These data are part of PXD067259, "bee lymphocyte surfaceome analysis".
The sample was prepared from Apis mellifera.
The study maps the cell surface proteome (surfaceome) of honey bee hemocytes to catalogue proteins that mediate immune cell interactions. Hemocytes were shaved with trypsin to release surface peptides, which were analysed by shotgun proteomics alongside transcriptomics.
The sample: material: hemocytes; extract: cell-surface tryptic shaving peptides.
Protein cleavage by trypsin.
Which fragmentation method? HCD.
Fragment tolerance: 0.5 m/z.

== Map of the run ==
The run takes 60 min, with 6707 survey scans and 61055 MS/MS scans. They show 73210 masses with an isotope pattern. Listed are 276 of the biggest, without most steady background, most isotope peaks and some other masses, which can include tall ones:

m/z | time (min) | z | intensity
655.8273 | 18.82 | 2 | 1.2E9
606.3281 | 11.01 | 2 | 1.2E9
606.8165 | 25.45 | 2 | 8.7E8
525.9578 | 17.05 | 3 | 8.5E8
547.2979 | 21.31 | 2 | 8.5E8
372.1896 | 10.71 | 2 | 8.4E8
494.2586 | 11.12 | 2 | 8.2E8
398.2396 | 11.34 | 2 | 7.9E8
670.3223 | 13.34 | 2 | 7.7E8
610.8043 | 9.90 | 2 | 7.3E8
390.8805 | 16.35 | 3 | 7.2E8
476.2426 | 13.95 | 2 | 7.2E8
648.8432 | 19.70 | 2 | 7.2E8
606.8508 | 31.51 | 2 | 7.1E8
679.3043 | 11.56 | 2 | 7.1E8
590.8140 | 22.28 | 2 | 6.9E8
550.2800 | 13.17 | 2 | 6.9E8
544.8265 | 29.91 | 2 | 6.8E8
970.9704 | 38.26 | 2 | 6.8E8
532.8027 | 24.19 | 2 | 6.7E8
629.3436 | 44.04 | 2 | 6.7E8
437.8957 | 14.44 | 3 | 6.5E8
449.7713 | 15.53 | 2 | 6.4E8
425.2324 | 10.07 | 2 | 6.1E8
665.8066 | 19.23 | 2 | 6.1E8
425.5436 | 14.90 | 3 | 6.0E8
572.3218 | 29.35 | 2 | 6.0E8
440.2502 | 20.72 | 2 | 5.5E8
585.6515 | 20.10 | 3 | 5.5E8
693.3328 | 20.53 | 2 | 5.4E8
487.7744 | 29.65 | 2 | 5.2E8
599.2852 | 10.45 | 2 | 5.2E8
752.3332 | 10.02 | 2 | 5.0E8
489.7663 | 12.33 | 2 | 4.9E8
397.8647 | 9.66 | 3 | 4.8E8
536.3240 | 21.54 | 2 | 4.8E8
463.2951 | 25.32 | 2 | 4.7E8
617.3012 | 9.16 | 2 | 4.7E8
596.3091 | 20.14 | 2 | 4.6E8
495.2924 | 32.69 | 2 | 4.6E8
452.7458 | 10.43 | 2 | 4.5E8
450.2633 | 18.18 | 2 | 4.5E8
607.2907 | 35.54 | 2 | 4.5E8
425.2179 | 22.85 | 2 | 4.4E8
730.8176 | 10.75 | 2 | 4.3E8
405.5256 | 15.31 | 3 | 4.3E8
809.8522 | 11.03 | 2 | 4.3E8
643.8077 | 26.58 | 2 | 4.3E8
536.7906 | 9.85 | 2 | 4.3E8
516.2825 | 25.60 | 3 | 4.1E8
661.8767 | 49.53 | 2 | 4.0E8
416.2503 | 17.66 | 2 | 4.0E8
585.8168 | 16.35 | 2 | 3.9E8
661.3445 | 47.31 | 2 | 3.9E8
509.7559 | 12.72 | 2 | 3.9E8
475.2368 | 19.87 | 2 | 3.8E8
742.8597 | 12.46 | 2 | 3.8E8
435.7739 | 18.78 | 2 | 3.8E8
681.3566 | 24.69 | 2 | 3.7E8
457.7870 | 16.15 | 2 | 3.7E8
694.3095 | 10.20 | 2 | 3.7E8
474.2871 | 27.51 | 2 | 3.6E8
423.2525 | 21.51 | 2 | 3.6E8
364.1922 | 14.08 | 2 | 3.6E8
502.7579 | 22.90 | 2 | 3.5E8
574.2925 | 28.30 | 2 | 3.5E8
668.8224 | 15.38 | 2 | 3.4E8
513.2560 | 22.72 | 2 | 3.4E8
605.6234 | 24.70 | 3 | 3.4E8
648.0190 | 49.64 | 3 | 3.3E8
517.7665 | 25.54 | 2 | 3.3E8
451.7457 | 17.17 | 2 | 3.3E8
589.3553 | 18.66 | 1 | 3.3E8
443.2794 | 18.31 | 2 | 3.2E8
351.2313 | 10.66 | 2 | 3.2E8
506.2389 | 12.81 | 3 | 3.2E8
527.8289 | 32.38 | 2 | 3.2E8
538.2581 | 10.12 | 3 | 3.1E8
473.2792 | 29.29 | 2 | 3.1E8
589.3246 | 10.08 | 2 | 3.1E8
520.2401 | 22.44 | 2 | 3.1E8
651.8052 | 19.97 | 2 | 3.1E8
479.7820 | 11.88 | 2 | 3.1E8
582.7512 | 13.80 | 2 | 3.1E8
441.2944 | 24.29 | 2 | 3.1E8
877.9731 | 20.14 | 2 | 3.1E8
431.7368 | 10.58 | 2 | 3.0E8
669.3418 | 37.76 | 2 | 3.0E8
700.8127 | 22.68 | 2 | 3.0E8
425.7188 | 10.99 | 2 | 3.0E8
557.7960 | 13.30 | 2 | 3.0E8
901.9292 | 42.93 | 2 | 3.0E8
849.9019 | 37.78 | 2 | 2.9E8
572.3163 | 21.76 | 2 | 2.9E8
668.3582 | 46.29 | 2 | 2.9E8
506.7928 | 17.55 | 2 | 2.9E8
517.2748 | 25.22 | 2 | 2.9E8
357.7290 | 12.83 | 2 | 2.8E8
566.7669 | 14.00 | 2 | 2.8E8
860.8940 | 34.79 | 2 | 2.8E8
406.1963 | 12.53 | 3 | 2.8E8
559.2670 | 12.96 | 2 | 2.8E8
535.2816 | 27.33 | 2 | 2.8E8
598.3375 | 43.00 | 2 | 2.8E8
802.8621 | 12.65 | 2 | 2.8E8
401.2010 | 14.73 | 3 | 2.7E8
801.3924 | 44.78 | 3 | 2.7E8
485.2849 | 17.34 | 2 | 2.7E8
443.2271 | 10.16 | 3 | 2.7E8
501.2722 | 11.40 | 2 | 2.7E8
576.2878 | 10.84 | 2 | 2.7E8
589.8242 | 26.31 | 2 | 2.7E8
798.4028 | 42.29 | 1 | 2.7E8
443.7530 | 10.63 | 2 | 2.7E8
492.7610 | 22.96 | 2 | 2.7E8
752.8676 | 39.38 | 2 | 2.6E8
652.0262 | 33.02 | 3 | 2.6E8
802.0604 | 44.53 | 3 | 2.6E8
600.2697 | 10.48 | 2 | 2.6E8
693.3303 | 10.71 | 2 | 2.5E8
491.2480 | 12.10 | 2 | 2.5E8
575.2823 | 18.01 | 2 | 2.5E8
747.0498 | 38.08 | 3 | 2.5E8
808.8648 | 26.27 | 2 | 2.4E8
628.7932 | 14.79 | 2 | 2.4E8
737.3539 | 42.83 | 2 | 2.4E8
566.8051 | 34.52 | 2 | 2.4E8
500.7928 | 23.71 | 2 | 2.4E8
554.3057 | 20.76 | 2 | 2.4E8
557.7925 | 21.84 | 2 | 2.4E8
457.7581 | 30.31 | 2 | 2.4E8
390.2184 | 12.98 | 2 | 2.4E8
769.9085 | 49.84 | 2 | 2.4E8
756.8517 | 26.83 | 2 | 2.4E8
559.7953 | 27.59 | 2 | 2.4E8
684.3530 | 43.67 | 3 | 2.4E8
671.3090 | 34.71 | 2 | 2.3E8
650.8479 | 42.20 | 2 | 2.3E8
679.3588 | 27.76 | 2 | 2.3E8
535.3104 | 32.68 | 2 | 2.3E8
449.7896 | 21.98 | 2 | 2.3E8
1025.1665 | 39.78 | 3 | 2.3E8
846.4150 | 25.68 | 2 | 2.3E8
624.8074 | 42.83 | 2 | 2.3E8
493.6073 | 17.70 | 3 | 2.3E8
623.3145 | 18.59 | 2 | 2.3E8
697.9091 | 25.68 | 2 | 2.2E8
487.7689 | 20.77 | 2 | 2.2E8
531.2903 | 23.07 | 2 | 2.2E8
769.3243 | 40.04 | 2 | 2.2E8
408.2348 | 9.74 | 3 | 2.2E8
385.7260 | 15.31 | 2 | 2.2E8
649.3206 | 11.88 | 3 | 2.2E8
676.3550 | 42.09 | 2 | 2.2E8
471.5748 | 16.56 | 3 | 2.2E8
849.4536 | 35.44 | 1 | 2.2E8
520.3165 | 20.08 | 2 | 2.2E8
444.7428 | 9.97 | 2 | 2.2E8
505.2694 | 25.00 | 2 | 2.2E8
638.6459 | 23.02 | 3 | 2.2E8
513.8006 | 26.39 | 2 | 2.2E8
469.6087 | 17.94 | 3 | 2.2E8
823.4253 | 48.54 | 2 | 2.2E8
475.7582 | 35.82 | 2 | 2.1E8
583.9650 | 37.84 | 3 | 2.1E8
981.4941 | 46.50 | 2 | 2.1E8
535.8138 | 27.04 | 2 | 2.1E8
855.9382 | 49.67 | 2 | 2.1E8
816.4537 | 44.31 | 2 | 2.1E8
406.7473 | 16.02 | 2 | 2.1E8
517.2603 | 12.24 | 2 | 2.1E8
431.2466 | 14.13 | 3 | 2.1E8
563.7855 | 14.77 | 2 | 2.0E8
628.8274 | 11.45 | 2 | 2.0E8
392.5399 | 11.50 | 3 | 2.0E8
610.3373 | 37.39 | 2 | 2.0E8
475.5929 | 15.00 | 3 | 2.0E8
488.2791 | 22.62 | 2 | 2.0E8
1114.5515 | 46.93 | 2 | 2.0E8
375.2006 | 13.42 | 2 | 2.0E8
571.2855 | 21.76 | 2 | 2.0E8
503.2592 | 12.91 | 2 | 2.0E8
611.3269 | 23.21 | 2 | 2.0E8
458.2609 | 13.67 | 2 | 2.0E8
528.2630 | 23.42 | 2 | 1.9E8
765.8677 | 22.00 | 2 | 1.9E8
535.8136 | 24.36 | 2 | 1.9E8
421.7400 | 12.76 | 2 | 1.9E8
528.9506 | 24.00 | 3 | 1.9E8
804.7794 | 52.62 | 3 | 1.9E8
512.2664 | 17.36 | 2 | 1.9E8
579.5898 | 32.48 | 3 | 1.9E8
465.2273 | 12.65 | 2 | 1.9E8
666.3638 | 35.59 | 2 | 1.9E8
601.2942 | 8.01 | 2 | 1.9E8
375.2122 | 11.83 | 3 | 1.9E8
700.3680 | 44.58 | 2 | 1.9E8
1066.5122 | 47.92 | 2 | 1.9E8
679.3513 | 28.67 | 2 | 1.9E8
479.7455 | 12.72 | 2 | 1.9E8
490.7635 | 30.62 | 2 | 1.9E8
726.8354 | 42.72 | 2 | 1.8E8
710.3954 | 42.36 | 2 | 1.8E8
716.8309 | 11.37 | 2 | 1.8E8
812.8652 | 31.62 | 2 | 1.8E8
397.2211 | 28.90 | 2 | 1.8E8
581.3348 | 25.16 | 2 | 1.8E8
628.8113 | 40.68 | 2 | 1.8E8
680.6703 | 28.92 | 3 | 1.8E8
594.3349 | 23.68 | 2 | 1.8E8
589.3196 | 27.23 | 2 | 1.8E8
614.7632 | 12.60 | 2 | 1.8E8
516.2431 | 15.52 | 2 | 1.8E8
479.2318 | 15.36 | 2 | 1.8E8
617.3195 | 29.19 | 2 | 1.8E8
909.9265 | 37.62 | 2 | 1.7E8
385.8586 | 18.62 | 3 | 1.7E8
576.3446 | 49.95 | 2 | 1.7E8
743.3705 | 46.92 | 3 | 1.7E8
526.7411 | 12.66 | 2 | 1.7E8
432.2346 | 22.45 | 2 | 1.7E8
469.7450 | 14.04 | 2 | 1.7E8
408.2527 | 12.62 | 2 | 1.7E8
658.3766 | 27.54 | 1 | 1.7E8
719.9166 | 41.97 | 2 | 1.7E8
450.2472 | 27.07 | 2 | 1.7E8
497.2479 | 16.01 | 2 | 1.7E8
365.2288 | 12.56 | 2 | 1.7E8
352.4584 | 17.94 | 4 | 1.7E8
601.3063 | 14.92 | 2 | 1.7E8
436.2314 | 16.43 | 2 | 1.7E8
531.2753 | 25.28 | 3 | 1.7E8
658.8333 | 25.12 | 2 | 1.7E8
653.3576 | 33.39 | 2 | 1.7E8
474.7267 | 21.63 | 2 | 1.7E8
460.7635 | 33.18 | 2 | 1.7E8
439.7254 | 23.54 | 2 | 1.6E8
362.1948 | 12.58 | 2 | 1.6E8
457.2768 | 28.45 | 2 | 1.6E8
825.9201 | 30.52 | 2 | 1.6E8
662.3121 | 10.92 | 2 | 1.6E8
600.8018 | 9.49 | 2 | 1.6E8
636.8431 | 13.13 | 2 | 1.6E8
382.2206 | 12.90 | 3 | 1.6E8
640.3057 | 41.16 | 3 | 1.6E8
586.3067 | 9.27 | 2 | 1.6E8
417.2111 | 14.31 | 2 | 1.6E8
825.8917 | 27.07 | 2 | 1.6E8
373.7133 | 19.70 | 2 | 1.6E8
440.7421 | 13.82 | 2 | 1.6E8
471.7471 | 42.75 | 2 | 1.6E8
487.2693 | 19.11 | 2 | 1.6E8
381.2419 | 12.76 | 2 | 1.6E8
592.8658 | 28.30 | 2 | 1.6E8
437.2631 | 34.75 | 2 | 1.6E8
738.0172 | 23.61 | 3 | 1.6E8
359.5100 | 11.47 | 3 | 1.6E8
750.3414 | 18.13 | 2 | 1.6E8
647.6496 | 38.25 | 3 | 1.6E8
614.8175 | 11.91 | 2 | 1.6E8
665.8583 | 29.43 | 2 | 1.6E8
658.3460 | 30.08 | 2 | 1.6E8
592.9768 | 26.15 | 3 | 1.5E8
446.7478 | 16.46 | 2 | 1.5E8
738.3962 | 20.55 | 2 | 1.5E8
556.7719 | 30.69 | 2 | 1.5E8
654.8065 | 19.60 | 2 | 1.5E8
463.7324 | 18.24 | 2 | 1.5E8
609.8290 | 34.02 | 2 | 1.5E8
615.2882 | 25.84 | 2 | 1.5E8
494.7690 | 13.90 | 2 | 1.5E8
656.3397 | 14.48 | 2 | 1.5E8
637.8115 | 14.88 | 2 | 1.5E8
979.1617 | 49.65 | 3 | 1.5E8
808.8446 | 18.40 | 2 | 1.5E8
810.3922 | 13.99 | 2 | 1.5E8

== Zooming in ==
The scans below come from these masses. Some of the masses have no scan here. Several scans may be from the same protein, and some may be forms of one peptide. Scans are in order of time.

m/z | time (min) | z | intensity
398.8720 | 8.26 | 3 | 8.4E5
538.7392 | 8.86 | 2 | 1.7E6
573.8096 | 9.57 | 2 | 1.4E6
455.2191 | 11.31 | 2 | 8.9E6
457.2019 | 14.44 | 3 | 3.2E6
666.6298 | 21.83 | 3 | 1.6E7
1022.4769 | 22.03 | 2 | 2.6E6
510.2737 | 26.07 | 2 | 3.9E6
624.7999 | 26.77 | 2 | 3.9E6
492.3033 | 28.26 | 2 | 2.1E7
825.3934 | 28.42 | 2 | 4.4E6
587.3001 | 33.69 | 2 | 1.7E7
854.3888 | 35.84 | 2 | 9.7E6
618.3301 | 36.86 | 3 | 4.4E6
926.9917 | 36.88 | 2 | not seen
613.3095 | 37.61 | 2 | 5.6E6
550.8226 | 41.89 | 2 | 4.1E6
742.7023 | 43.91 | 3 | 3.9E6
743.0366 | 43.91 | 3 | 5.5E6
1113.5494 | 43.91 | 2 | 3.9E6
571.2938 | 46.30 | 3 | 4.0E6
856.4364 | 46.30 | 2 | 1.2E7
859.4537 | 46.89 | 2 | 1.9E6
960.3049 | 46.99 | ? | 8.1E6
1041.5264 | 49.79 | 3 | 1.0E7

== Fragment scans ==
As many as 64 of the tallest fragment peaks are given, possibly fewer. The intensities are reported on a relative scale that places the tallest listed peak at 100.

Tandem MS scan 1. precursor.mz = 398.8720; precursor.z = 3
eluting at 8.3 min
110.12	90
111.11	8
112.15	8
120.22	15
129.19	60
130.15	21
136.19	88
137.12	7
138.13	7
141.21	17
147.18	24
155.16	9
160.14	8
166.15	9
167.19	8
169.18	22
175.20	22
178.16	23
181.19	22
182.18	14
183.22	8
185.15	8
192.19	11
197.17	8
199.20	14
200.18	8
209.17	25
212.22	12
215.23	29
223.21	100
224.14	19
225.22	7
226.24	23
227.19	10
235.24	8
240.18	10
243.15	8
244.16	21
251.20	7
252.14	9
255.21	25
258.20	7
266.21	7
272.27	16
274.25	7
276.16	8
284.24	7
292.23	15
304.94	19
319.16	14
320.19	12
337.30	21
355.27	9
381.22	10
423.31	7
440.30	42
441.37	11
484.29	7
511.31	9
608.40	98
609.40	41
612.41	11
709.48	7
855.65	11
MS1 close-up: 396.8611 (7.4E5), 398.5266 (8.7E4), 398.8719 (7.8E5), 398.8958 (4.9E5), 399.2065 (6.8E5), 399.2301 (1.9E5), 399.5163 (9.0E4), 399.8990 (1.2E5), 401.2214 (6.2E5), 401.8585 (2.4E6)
Ions assigned:
- immonium H, 110.12
- immonium Y, 136.19
- y1, 175.20
- a2, 223.21
- b2, 251.20
- y2-NH3, 255.21
- y2, 272.27
- y6++, 304.94
- y4-NH3, 423.31
- y4, 440.30
- y4 isotope, 441.37
- y5, 511.31
- y6, 608.40
- y6 isotope, 609.40
What it could be:
* SYQAHPAPAPR, probability 99%
Protein: Annexin (LOC409068, A0A7M7LS63)

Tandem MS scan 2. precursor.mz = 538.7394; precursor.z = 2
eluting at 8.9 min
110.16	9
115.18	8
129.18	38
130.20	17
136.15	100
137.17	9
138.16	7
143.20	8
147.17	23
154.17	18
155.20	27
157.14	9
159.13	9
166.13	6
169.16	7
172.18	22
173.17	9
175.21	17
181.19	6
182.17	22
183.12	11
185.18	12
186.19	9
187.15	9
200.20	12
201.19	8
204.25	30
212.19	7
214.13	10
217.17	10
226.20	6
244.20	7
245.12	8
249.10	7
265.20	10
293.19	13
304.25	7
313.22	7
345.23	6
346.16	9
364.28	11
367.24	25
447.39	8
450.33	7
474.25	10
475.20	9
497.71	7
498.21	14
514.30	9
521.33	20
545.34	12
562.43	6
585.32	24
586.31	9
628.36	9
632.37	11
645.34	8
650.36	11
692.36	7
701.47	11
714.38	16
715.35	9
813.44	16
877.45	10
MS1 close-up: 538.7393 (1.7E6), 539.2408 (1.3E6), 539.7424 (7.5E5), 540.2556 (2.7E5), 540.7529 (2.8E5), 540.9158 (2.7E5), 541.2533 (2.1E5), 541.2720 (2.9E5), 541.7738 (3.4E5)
Ions assigned:
- y1-H2O, 129.18
- immonium Y, 136.15
- y1, 147.17
- a2, 172.18
- b2-H2O, 182.17
- y2-NH3, 187.15
- b2, 200.20
- y2, 204.25
- y5++, 293.19
- b3-H2O, 345.23
- b3-NH3, 346.16
- y3, 367.24
- b4-H2O, 474.25
- y4, 514.30
- b5-H2O, 545.34
- y5, 585.32
- y5 isotope, 586.31
- b6-H2O, 692.36
- y6, 714.38
- y6 isotope, 715.35
- y7, 877.45
What it could be:
* QAYEAM(ox)YGK, probability 99%
Protein: Annexin (LOC409068, A0A7M7LS63)

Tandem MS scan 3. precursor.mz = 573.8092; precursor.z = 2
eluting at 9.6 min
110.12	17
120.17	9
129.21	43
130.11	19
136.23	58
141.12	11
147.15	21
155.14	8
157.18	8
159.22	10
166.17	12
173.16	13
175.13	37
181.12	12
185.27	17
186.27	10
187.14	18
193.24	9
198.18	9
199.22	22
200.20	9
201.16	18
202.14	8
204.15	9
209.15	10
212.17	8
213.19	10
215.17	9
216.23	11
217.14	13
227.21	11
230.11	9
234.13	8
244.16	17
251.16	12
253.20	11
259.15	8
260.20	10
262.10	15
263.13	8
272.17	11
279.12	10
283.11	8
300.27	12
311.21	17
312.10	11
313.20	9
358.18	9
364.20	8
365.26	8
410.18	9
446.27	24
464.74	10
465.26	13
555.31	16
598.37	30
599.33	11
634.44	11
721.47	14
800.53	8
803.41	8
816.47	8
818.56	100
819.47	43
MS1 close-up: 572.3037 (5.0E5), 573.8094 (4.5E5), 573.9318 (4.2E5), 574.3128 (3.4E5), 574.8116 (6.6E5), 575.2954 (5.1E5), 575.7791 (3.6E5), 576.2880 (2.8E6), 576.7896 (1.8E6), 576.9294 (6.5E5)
Ions assigned:
- y1-H2O, 157.18
- a2, 173.16
- y1, 175.13
- b2, 201.16
- b3-H2O, 311.21
- y4, 446.27
- y6, 634.44
- y7, 721.47
- y8, 818.56
- y8 isotope, 819.47
What it could be:
* ISQPSSTTVAR, probability 99%
Protein: Histone deacetylase complex subunit SAP130-A (413821, A0A7M7LMQ6)

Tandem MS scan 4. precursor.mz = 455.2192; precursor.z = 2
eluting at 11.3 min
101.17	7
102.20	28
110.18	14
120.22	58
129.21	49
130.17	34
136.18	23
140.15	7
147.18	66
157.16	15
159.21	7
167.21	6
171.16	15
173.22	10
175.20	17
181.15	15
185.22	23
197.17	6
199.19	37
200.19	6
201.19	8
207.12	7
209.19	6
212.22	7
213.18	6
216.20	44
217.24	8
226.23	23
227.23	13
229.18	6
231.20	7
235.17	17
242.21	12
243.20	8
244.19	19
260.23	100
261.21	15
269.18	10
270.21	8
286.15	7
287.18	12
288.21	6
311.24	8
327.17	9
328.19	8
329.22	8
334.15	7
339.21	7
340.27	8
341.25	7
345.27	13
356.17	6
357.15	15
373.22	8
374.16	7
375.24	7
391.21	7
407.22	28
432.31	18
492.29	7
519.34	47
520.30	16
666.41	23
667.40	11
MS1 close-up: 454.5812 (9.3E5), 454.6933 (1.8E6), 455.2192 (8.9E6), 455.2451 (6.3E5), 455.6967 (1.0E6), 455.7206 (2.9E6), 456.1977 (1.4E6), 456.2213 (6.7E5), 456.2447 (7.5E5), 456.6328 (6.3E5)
Ions assigned:
- immonium F, 120.22
- y1-H2O, 129.21
- y1, 147.18
- a2, 216.20
- b2-H2O, 226.23
- y2-H2O, 242.21
- b2, 244.19
- y2, 260.23
- b3-H2O, 373.22
- y3, 375.24
- b3, 391.21
- y4, 432.31
- y5, 519.34
- y5 isotope, 520.30
- y6, 666.41
- y6 isotope, 667.40
What it could be:
* NEFSGDIK, probability 99%
Protein: Annexin (LOC409068, A0A7M7LS63)

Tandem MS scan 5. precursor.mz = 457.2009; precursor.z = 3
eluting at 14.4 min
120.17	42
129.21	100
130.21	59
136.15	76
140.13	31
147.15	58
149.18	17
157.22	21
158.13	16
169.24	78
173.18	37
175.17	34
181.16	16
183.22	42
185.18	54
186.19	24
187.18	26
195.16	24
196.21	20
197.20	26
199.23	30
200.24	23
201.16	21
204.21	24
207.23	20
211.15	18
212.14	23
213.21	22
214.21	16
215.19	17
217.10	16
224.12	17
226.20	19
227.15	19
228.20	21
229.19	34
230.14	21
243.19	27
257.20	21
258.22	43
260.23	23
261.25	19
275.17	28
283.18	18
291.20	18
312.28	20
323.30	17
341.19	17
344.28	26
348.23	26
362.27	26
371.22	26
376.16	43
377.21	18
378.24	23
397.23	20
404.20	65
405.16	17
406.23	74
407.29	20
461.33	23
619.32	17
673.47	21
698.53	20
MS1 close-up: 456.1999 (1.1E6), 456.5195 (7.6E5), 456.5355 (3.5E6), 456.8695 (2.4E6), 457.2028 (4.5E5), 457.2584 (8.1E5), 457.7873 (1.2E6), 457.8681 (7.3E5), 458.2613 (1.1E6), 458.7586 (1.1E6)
Ions assigned: none made
What it could be: not identified

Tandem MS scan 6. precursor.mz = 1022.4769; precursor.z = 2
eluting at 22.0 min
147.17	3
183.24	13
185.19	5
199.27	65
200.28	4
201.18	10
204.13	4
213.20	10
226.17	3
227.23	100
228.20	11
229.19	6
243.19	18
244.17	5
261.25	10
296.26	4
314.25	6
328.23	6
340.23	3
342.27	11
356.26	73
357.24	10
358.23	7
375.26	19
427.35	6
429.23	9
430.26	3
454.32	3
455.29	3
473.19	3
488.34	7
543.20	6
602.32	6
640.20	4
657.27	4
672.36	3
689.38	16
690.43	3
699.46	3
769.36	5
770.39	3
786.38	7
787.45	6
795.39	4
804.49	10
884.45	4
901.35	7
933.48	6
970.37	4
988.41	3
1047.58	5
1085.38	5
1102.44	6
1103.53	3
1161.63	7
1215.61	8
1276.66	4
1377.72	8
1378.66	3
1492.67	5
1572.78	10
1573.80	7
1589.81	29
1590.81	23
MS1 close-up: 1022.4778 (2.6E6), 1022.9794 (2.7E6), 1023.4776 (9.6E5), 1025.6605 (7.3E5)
Ions assigned:
- y1, 147.17
- a2, 199.27
- b2, 227.23
- y2-H2O, 243.19
- y2, 261.25
- a3, 328.23
- b3, 356.26
- y3, 375.26
- a4, 427.35
- b4, 455.29
- y4, 488.34
- y5, 602.32
- y6-NH3, 672.36
- y6, 689.38
- y6 isotope, 690.43
- y14++, 795.39
- y7, 804.49
- y8, 933.48
- y9, 1047.58
- y10, 1161.63
- y11, 1276.66
- y12, 1377.72
- y12 isotope, 1378.66
- y13, 1492.67
- y14-NH3, 1572.78
- y14-NH3 isotope, 1573.80
- y14, 1589.81
- y14 isotope, 1590.81
What it could be:
* ILEVPDTDNNEDSNINNK, probability 99%
Protein: Ubiquitin carboxyl-terminal hydrolase (411572, A0A7M7R5K6)

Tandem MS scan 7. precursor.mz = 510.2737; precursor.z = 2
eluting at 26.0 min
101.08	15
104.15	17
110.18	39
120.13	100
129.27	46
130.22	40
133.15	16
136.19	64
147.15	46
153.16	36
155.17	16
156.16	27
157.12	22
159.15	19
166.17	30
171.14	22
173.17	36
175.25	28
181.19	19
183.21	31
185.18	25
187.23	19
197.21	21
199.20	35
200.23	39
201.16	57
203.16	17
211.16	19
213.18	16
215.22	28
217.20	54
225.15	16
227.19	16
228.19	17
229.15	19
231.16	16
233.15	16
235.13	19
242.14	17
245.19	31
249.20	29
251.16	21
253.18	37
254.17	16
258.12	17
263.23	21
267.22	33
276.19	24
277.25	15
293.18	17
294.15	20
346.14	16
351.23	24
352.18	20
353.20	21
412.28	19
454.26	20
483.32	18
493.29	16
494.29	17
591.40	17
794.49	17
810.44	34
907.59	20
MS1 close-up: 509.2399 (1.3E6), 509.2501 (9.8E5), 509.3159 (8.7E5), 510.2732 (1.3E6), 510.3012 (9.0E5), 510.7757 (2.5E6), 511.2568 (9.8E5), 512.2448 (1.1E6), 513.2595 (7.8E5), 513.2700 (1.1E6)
Ions assigned:
- a1, 101.08
- immonium F, 120.13
- y1, 147.15
- y2-H2O, 258.12
- y2, 276.19
- y6, 794.49
What it could be:
* KPEEFLEK, probability 55%
* SDLIAMLEK, probability 15%
Protein: Cysteine protease (LOC410257, A0A7M7IIB6), if the peptide is right

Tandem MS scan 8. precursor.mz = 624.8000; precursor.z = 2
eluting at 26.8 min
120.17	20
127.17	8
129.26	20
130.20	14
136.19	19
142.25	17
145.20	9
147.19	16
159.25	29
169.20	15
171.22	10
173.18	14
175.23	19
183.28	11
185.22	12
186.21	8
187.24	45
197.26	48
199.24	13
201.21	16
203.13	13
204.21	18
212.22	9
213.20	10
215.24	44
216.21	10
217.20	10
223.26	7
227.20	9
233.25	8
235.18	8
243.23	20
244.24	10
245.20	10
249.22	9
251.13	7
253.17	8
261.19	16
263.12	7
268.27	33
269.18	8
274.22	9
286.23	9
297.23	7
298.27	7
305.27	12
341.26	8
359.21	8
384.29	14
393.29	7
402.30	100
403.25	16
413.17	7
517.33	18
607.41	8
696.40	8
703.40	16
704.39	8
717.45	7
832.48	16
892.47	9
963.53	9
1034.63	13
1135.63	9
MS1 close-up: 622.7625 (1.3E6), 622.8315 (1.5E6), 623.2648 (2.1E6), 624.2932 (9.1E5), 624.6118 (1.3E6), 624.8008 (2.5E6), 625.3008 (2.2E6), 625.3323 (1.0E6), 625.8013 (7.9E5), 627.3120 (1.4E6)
Ions assigned:
- y1-H2O, 129.26
- y1, 147.19
- immonium W, 159.25
- a2, 187.24
- b2-H2O, 197.26
- y2, 204.21
- b2, 215.24
- b3-H2O, 268.27
- b3, 286.23
- y3, 305.27
- y4-H2O, 384.29
- y4, 402.30
- y4 isotope, 403.25
- y5, 517.33
- y6, 703.40
- y6 isotope, 704.39
- y7, 832.48
- y8, 963.53
- y9, 1034.63
- y10, 1135.63
What it could be:
* ITAMEWDPTGK, probability 99%
Protein: Aladin (100576146, A0A7M7IFP5)

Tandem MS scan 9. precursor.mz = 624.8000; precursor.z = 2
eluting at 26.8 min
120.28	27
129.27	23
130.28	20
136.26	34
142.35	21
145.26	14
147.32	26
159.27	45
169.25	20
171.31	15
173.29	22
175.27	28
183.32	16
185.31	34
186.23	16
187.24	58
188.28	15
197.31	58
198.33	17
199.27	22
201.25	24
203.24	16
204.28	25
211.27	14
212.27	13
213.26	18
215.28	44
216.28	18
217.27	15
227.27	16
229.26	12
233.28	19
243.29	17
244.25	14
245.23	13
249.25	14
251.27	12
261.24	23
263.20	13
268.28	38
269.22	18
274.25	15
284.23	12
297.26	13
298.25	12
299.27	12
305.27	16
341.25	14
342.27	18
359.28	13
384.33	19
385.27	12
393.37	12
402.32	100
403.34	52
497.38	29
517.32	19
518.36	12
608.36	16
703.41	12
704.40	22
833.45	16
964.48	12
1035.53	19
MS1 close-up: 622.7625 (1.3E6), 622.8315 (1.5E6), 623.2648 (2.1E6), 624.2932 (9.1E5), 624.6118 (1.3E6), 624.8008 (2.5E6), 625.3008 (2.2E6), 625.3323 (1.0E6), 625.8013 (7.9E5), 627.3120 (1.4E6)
Same precursor as scan 8 and at about the same time. The peaks in common include scan 8's b2, y1, y2, y3, y4, y5 and y6.
Ions assigned:
- y1-H2O, 129.27
- y1, 147.32
- immonium W, 159.27
- a2, 187.24
- b2-H2O, 197.31
- y2, 204.28
- b2, 215.28
- b3-H2O, 268.28
- y3, 305.27
- y4-H2O, 384.33
- y4, 402.32
- y5, 517.32
- y6, 703.41
What it could be:
* ITAMEWDPTGK, probability 99%
Protein: Aladin (100576146, A0A7M7IFP5)

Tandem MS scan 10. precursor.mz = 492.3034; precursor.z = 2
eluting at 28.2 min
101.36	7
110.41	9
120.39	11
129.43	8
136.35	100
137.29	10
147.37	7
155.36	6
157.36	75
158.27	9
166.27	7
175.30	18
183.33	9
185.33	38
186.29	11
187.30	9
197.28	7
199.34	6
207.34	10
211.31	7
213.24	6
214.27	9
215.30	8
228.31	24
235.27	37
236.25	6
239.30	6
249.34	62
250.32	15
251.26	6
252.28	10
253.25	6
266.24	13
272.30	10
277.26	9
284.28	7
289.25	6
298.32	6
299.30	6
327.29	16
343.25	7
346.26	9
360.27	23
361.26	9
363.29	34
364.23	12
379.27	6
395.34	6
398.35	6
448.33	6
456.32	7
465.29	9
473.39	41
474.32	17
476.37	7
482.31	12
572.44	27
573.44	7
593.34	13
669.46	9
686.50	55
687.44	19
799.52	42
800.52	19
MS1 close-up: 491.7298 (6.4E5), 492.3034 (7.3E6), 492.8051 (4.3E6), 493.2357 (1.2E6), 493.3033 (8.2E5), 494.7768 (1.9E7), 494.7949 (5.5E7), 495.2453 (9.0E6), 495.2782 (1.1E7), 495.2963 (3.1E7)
Ions assigned:
- a2, 157.36
- y1, 175.30
- b2, 185.33
- y2-NH3, 272.30
- y2, 289.25
- b3, 298.32
- y3-NH3, 343.25
- y3, 360.27
- b4-NH3, 395.34
- y4-NH3, 456.32
- y4, 473.39
- y4 isotope, 474.32
- y5, 572.44
- y5 isotope, 573.44
- y6-NH3, 669.46
- y6, 686.50
- y6 isotope, 687.44
- y7, 799.52
- y7 isotope, 800.52
What it could be:
* AIINVLANR, probability 99%
Protein: Annexin (LOC409068, A0A7M7LS63)

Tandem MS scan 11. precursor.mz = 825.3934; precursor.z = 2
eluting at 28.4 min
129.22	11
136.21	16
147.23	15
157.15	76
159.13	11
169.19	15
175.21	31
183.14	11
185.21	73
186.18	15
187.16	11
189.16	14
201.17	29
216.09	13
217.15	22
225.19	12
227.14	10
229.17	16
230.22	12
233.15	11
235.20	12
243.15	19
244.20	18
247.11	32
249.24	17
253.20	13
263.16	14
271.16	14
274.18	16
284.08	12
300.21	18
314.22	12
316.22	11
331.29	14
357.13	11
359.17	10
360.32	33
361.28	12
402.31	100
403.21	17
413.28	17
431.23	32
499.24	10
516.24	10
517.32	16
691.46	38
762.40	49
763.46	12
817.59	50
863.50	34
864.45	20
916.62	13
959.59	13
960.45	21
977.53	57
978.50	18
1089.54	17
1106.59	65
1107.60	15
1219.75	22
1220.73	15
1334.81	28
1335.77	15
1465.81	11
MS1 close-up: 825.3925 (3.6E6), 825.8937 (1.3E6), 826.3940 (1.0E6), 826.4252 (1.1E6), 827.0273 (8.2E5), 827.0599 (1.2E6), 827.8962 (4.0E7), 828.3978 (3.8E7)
Ions assigned:
- a2 or y1-H2O, 157.15
- y1, 175.21
- b2, 185.21
- y2, 274.18
- y3-NH3, 314.22
- b3, 316.22
- y3, 331.29
- y4, 402.31
- y4 isotope, 403.21
- b4-H2O, 413.28
- b4, 431.23
- y5-H2O, 499.24
- y5, 517.32
- y7, 691.46
- y8, 762.40
- y8 isotope, 763.46
- y9, 863.50
- y9 isotope, 864.45
- b9, 959.59
- y10, 977.53
- y10 isotope, 978.50
- y11-NH3, 1089.54
- y11, 1106.59
- y11 isotope, 1107.60
- y12, 1219.75
- y12 isotope, 1220.73
- y13, 1334.81
- y13 isotope, 1335.77
- y14, 1465.81
What it could be:
* ALMDLENTASSDAGVR, probability 99%
Protein: Regulation of nuclear pre-mRNA domain-containing protein 1B isoform X1 (412928, A0A7M7R8H6)

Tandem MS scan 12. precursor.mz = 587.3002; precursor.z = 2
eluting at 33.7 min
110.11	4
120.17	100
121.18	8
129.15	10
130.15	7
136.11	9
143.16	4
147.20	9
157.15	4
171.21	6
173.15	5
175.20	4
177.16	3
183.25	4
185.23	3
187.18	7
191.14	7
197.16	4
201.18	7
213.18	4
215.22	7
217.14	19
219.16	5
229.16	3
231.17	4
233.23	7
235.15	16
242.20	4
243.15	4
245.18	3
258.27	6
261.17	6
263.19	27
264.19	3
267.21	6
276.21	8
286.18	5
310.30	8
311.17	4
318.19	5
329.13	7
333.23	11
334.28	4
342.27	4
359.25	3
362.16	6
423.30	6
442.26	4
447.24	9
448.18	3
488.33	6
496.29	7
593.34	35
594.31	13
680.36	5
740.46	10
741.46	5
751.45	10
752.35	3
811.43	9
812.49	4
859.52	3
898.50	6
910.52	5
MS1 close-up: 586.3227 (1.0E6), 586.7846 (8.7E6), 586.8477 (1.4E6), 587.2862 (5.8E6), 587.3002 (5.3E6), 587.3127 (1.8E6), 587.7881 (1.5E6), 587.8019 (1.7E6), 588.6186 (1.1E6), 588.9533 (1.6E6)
Ions assigned:
- immonium F, 120.17
- b2, 129.15
- immonium Y, 136.11
- y1, 147.20
- b3-H2O, 258.27
- b3, 276.21
- y2, 310.30
- y5, 680.36
- y6 or b7, 751.45
- y7, 898.50
What it could be:
* AGFFAEQLYK, probability 99%
Protein: Annexin (LOC409068, A0A7M7LS63)

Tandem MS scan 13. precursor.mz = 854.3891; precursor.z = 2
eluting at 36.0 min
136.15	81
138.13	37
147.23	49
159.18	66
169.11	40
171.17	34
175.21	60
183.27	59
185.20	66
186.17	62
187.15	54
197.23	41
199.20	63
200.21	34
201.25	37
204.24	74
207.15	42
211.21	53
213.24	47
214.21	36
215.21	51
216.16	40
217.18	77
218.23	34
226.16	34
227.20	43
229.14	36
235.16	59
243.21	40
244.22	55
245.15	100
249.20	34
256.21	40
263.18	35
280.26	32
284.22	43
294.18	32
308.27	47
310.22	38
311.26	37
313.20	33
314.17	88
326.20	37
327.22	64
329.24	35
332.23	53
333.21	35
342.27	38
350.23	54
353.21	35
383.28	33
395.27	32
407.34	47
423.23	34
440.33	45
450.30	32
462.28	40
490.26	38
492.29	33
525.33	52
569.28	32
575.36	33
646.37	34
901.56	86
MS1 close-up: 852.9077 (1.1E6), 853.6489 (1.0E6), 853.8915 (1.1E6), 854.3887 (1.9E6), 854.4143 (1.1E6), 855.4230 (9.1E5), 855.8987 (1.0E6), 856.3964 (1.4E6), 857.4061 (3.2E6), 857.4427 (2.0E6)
Ions assigned:
- y1, 147.23
- a2, 217.18
- b2, 245.15
- b3, 332.23
- y4, 462.28
- y5, 575.36
- y6, 646.37
- y9, 901.56
What it could be:
* DESFDVNPASAIEDAK, probability 99%
Protein: Annexin (LOC409068, A0A7M7LS63)

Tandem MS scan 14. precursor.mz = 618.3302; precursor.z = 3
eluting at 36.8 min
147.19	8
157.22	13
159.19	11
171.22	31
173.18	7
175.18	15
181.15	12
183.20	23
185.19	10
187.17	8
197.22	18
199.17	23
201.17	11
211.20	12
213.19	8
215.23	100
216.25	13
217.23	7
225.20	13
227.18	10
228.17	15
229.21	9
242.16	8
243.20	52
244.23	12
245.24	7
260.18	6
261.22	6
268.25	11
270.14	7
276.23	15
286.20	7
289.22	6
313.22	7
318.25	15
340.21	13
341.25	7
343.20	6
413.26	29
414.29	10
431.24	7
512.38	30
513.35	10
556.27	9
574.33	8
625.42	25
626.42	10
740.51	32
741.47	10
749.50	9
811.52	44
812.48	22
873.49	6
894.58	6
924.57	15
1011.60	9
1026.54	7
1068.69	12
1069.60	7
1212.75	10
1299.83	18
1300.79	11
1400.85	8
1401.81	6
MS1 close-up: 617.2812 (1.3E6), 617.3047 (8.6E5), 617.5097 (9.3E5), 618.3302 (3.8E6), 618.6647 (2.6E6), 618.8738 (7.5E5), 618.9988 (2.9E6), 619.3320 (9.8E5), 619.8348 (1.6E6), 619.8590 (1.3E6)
Ions assigned:
- y1-H2O, 157.22
- y1, 175.18
- a2, 215.23
- b2-H2O, 225.20
- b4++, 227.18
- b2, 243.20
- y2, 276.23
- y5++, 313.22
- y3, 413.26
- y3 isotope, 414.29
- y4, 512.38
- y4 isotope, 513.35
- y5, 625.42
- y5 isotope, 626.42
- y6, 740.51
- y6 isotope, 741.47
- y15++, 749.50
- y7, 811.52
- y7 isotope, 812.48
- y8, 924.57
- y9, 1011.60
- y10, 1068.69
- y10 isotope, 1069.60
- y12, 1212.75
- y13, 1299.83
- y13 isotope, 1300.79
- y14, 1400.85
- y14 isotope, 1401.81
What it could be:
* EILPTSGSGSIADIVHTR, probability 99%
Protein: Aladin (100576146, A0A7M7IFP5)

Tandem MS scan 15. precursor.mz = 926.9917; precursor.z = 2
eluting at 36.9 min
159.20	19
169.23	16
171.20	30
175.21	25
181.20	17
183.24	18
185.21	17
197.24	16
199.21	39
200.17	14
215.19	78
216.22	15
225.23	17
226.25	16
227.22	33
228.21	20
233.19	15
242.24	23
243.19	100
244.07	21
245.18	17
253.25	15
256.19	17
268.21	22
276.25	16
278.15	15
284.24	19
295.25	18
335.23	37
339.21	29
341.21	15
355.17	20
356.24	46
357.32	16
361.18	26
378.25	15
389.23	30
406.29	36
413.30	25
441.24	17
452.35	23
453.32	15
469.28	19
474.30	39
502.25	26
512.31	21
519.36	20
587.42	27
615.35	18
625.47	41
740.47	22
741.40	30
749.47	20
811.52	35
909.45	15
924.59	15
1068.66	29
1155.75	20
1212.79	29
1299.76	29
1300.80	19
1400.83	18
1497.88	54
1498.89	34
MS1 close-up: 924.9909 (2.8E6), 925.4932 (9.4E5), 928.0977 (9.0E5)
Same neutral mass as scan 14, at another charge and at about the same time. Shared peaks include that scan's y6, y7, y8, y10, y12, y13, y14 and y15++.
Ions assigned:
- y1, 175.21
- a2, 215.19
- b2-H2O, 225.23
- b2, 243.19
- y2, 276.25
- b3, 356.24
- b3 isotope, 357.32
- y3, 413.30
- b4, 453.32
- y4, 512.31
- y5, 625.47
- y6, 740.47
- y15++, 749.47
- y7, 811.52
- y8, 924.59
- y10, 1068.66
- y11, 1155.75
- y12, 1212.79
- y13, 1299.76
- y13 isotope, 1300.80
- y14, 1400.83
- y15, 1497.88
- y15 isotope, 1498.89
What it could be:
* EILPTSGSGSIADIVHTR, probability 99%
Protein: Aladin (100576146, A0A7M7IFP5)

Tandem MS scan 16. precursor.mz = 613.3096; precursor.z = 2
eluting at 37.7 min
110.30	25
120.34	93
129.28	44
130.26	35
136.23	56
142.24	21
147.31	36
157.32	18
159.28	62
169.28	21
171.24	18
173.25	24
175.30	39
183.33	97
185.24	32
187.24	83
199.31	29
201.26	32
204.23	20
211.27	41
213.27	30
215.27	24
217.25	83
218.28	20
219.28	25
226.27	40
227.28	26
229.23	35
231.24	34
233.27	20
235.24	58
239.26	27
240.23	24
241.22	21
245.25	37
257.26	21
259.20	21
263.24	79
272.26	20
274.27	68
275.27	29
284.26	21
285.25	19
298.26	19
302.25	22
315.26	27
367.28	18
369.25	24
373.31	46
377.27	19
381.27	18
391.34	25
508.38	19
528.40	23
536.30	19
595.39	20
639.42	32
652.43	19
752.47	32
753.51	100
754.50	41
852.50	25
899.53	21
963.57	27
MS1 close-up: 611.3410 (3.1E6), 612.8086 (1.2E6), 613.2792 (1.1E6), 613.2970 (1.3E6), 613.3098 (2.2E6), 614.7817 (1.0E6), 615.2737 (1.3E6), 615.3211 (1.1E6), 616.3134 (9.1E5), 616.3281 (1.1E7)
Ions assigned:
- immonium F, 120.34
- y1-H2O, 129.28
- immonium Y, 136.23
- y1, 147.31
- a2, 235.24
- b2-H2O, 245.25
- b2, 263.24
- y6++, 377.27
- y3, 381.27
- y4, 528.40
- y6, 753.51
- y6 isotope, 754.50
- y8, 963.57
What it could be:
* MMPLPQFYAK, probability 99%
Protein: Annexin (LOC409068, A0A7M7LS63)

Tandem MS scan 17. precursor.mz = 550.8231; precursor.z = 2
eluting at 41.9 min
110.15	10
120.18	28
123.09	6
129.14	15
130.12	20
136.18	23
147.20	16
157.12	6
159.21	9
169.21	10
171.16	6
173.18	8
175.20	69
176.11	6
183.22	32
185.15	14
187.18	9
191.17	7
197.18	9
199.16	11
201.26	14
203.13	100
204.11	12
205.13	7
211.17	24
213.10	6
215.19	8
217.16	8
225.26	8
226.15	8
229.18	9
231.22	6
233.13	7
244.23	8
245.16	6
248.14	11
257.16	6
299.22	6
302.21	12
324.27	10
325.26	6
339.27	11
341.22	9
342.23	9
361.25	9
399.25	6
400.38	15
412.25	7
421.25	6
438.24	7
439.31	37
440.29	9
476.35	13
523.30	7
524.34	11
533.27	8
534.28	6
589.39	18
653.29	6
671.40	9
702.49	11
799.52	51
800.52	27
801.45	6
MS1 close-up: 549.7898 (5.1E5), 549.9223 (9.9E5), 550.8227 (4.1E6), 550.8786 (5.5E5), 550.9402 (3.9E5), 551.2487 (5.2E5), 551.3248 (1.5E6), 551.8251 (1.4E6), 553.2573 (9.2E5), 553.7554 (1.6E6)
Ions assigned:
- y1-H2O, 129.14
- y1-NH3, 130.12
- y1, 147.20
- a2, 175.20
- b2-H2O, 185.15
- b2, 203.13
- y2-NH3, 231.22
- y2, 248.14
- b3, 302.21
- y3, 361.25
- b4, 399.25
- y7++, 400.38
- y4, 476.35
- y5, 589.39
- y6, 702.49
- y7, 799.52
- y7 isotope, 800.52
What it could be:
* MAVPLIDLTK, probability 99%
Protein: Aladin (100576146, A0A7M7IFP5)

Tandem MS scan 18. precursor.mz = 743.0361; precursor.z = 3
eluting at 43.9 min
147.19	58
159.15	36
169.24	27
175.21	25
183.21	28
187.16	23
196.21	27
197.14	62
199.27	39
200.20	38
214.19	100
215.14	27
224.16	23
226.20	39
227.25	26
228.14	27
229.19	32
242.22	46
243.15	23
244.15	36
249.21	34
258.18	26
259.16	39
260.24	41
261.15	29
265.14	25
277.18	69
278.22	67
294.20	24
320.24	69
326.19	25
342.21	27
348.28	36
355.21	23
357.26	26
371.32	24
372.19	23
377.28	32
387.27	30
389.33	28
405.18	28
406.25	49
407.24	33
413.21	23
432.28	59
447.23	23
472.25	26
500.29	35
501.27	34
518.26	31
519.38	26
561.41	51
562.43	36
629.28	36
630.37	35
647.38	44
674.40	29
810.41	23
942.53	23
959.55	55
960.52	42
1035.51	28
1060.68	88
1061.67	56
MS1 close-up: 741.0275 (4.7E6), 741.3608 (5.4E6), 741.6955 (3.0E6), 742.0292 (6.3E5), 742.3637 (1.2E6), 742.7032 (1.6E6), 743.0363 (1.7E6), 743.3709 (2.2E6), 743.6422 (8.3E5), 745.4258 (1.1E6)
Ions assigned:
- y1, 147.19
- a2, 214.19
- b2-H2O, 224.16
- b2, 242.22
- y2, 260.24
- b3-H2O, 371.32
- b3, 389.33
- y4, 432.28
- b4-H2O, 500.29
- b4, 518.26
- y5, 561.41
- b5, 647.38
- y6, 674.40
- b6, 810.41
- y9-NH3, 942.53
- y9, 959.55
- y9 isotope, 960.52
- b8-H2O, 1035.51
- y10, 1060.68
- y10 isotope, 1061.67
What it could be:
* QIFEEYENITGNNIETAIK via the M+1 peak, probability 99%
Protein: Annexin (LOC409068, A0A7M7LS63)

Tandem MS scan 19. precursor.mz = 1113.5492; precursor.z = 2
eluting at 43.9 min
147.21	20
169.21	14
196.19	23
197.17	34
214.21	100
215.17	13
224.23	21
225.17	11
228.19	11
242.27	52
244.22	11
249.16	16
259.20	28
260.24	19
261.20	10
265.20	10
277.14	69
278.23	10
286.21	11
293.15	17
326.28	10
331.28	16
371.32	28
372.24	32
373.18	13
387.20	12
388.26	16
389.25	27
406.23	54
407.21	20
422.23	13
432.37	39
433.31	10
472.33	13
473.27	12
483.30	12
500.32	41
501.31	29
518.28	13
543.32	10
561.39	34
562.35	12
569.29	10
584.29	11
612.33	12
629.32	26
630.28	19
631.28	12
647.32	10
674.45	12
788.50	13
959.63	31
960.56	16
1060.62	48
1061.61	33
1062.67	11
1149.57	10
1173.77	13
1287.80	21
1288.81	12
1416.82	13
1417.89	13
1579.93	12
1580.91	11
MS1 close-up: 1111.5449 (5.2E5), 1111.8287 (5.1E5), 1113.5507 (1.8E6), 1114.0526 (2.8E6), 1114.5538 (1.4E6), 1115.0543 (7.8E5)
Ions assigned:
- y1, 147.21
- a2, 214.21
- b2-H2O, 224.23
- b2, 242.27
- y2, 260.24
- y3, 331.28
- b3-H2O, 371.32
- b3-NH3, 372.24
- b3, 389.25
- y4, 432.37
- y4 isotope, 433.31
- b4-H2O, 500.32
- b4, 518.28
- y5-H2O, 543.32
- y5, 561.39
- y5 isotope, 562.35
- b5-H2O, 629.32
- b5, 647.32
- y6, 674.45
- y7, 788.50
- y9, 959.63
- y9 isotope, 960.56
- y10, 1060.62
- y10 isotope, 1061.61
- b9-NH3, 1149.57
- y11, 1173.77
- y12, 1287.80
- y12 isotope, 1288.81
- y13, 1416.82
- y13 isotope, 1417.89
- y14, 1579.93
- y14 isotope, 1580.91
What it could be:
* QIFEEYENITGNNIETAIK, probability 99%
Protein: Annexin (LOC409068, A0A7M7LS63)

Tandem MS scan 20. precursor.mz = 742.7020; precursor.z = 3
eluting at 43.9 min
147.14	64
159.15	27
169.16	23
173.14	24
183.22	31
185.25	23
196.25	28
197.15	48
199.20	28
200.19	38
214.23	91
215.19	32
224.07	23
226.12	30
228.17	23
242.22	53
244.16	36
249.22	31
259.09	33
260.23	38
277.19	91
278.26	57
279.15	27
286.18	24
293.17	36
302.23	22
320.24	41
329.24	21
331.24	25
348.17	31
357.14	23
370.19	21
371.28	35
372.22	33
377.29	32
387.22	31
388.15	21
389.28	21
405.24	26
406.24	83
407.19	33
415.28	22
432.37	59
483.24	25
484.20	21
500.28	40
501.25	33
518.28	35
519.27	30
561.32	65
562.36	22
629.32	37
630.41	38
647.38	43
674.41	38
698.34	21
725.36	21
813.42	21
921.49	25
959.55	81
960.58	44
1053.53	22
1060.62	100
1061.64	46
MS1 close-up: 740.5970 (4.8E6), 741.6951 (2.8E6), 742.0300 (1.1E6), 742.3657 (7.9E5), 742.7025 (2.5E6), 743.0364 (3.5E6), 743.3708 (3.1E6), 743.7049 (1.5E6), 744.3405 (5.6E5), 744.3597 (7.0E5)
The same neutral mass as scan 19, in a different charge state and at about the same time. The peaks in common include scan 19's y1, y2, y3, y4, y5, y6, y9 and y10.
Ions assigned:
- y1, 147.14
- a2, 214.23
- b2-H2O, 224.07
- b2, 242.22
- y2, 260.23
- y3, 331.24
- b3-H2O, 371.28
- y4-NH3, 415.28
- y4, 432.37
- b4-H2O, 500.28
- b4, 518.28
- y5, 561.32
- y5 isotope, 562.36
- b5-H2O, 629.32
- b5, 647.38
- y6, 674.41
- b7-H2O, 921.49
- y9, 959.55
- y9 isotope, 960.58
- b8, 1053.53
- y10, 1060.62
- y10 isotope, 1061.64
What it could be:
* QIFEEYENITGNNIETAIK, probability 99%
Protein: Annexin (LOC409068, A0A7M7LS63)

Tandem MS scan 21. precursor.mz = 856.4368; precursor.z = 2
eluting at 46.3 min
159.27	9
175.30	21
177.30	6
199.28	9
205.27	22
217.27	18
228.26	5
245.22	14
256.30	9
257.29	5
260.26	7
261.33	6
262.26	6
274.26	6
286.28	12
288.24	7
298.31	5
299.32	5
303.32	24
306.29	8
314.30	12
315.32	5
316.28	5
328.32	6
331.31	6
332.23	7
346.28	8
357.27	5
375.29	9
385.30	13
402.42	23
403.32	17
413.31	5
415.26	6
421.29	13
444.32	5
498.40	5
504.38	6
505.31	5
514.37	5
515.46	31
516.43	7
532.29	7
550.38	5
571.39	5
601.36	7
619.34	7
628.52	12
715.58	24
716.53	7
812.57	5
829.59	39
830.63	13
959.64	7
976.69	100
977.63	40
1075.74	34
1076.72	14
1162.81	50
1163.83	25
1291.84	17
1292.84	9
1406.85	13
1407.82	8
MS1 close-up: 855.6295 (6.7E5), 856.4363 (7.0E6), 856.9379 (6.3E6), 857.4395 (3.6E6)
Ions assigned:
- y1, 175.30
- a2, 177.30
- b2, 205.27
- y2-NH3, 286.28
- b3-H2O, 288.24
- y2, 303.32
- b3, 306.29
- y3-NH3, 385.30
- y3, 402.42
- b4, 421.29
- y4-NH3, 498.40
- y4, 515.46
- y4 isotope, 516.43
- b5-H2O, 532.29
- b5, 550.38
- b6-H2O, 619.34
- y5, 628.52
- y6, 715.58
- y6 isotope, 716.53
- y7-NH3, 812.57
- y7, 829.59
- y7 isotope, 830.63
- y8-NH3, 959.64
- y8, 976.69
- y8 isotope, 977.63
- y9, 1075.74
- y9 isotope, 1076.72
- y10, 1162.81
- y10 isotope, 1163.83
- y11, 1291.84
- y11 isotope, 1292.84
- y12, 1406.85
- y12 isotope, 1407.82
What it could be:
* FGTDESVFNSILVQR, probability 99%
Protein: Annexin (LOC409068, A0A7M7LS63)

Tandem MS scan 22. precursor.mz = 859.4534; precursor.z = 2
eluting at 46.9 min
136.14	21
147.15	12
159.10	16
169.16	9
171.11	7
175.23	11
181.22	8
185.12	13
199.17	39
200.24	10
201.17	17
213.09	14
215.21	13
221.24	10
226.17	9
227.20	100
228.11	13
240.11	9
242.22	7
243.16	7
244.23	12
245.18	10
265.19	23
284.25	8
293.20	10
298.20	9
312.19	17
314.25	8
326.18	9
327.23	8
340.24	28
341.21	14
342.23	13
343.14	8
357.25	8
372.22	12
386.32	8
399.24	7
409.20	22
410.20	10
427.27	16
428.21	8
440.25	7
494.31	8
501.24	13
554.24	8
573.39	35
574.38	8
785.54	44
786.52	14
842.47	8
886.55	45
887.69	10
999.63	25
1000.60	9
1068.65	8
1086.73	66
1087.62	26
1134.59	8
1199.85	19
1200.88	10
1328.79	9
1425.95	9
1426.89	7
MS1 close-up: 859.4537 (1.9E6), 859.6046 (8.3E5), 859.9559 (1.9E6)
Ions assigned:
- immonium Y, 136.14
- y1, 175.23
- a2, 265.19
- b2, 293.20
- b3-H2O, 372.22
- b4-H2O, 501.24
- y5, 573.39
- y5 isotope, 574.38
- y7, 785.54
- y7 isotope, 786.52
- y8, 886.55
- y8 isotope, 887.69
- y9, 999.63
- y9 isotope, 1000.60
- y10-H2O, 1068.65
- y10, 1086.73
- y10 isotope, 1087.62
- y11, 1199.85
- y11 isotope, 1200.88
- y12, 1328.79
- y13, 1425.95
- y13 isotope, 1426.89
What it could be:
* EYPEISITPDILATR, probability 99%
Protein: Aladin (100576146, A0A7M7IFP5)

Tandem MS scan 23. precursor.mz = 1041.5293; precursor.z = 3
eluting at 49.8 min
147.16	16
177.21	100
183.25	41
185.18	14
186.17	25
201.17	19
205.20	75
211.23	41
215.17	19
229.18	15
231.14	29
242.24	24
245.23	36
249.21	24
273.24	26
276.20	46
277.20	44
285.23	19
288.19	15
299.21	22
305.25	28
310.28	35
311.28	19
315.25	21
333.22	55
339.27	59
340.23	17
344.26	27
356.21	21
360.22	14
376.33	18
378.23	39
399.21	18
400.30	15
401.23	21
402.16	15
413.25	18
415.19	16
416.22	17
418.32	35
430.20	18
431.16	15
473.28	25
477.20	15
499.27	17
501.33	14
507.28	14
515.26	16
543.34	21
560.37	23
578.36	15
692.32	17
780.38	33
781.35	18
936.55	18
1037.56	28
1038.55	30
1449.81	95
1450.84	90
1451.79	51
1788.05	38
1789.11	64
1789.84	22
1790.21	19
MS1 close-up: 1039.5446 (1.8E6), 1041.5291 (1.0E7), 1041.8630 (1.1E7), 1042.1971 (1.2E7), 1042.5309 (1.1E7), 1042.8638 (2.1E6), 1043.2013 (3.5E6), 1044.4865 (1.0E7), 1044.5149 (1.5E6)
Ions assigned: none made
What it could be: no peptide assigned

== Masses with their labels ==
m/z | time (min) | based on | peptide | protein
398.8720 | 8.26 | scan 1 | SYQAHPAPAPR | Annexin (A0A7M7LS63)
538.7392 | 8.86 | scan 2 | QAYEAM(ox)YGK | Annexin (A0A7M7LS63)
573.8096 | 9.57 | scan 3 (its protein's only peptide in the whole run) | ISQPSSTTVAR | Histone deacetylase complex subunit SAP130-A (A0A7M7LMQ6) (rests on one peptide)
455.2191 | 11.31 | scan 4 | NEFSGDIK | Annexin (A0A7M7LS63)
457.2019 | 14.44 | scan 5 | no label | -
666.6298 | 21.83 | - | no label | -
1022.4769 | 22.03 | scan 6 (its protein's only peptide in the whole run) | ILEVPDTDNNEDSNINNK | Ubiquitin carboxyl-terminal hydrolase (A0A7M7R5K6) (rests on one peptide)
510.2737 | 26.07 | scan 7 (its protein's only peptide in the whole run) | KPEEFLEK (uncertain) | Cysteine protease (A0A7M7IIB6), if the peptide is right (rests on one peptide)
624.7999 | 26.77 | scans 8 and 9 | ITAMEWDPTGK | Aladin (A0A7M7IFP5)
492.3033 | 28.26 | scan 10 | AIINVLANR | Annexin (A0A7M7LS63)
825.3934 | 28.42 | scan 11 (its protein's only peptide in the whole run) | ALMDLENTASSDAGVR | Regulation of nuclear pre-mRNA domain-containing protein 1B isoform X1 (A0A7M7R8H6) (rests on one peptide)
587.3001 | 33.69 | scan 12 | AGFFAEQLYK | Annexin (A0A7M7LS63)
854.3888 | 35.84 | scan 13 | DESFDVNPASAIEDAK | Annexin (A0A7M7LS63)
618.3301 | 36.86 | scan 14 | EILPTSGSGSIADIVHTR | Aladin (A0A7M7IFP5)
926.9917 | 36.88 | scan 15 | EILPTSGSGSIADIVHTR | Aladin (A0A7M7IFP5)
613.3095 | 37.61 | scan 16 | MMPLPQFYAK | Annexin (A0A7M7LS63)
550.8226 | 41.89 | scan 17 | MAVPLIDLTK | Aladin (A0A7M7IFP5)
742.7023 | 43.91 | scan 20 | QIFEEYENITGNNIETAIK | Annexin (A0A7M7LS63)
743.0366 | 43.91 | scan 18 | QIFEEYENITGNNIETAIK via the M+1 peak | Annexin (A0A7M7LS63)
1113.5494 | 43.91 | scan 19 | QIFEEYENITGNNIETAIK | Annexin (A0A7M7LS63)
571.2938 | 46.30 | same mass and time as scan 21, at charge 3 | FGTDESVFNSILVQR | Annexin (A0A7M7LS63)
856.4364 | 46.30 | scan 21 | FGTDESVFNSILVQR | Annexin (A0A7M7LS63)
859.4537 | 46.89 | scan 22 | EYPEISITPDILATR | Aladin (A0A7M7IFP5)
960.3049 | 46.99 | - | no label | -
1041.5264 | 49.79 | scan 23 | no label | -

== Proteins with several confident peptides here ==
- Scans 1, 2, 4, 10, 12, 13, 16, 18, 19, 20 and 21: 9 peptides of Annexin (LOC409068, A0A7M7LS63). These scans cover residues 178-188, 228-236, 276-285, 318-326, 353-368, 378-392, 399-425 and 439-448 of its 508 residues.
- Scans 8, 9, 14, 15, 17 and 22: 4 peptides of Aladin (100576146, A0A7M7IFP5). These scans cover residues 49-63, 136-153, 382-391 and 407-417 of its 527 residues.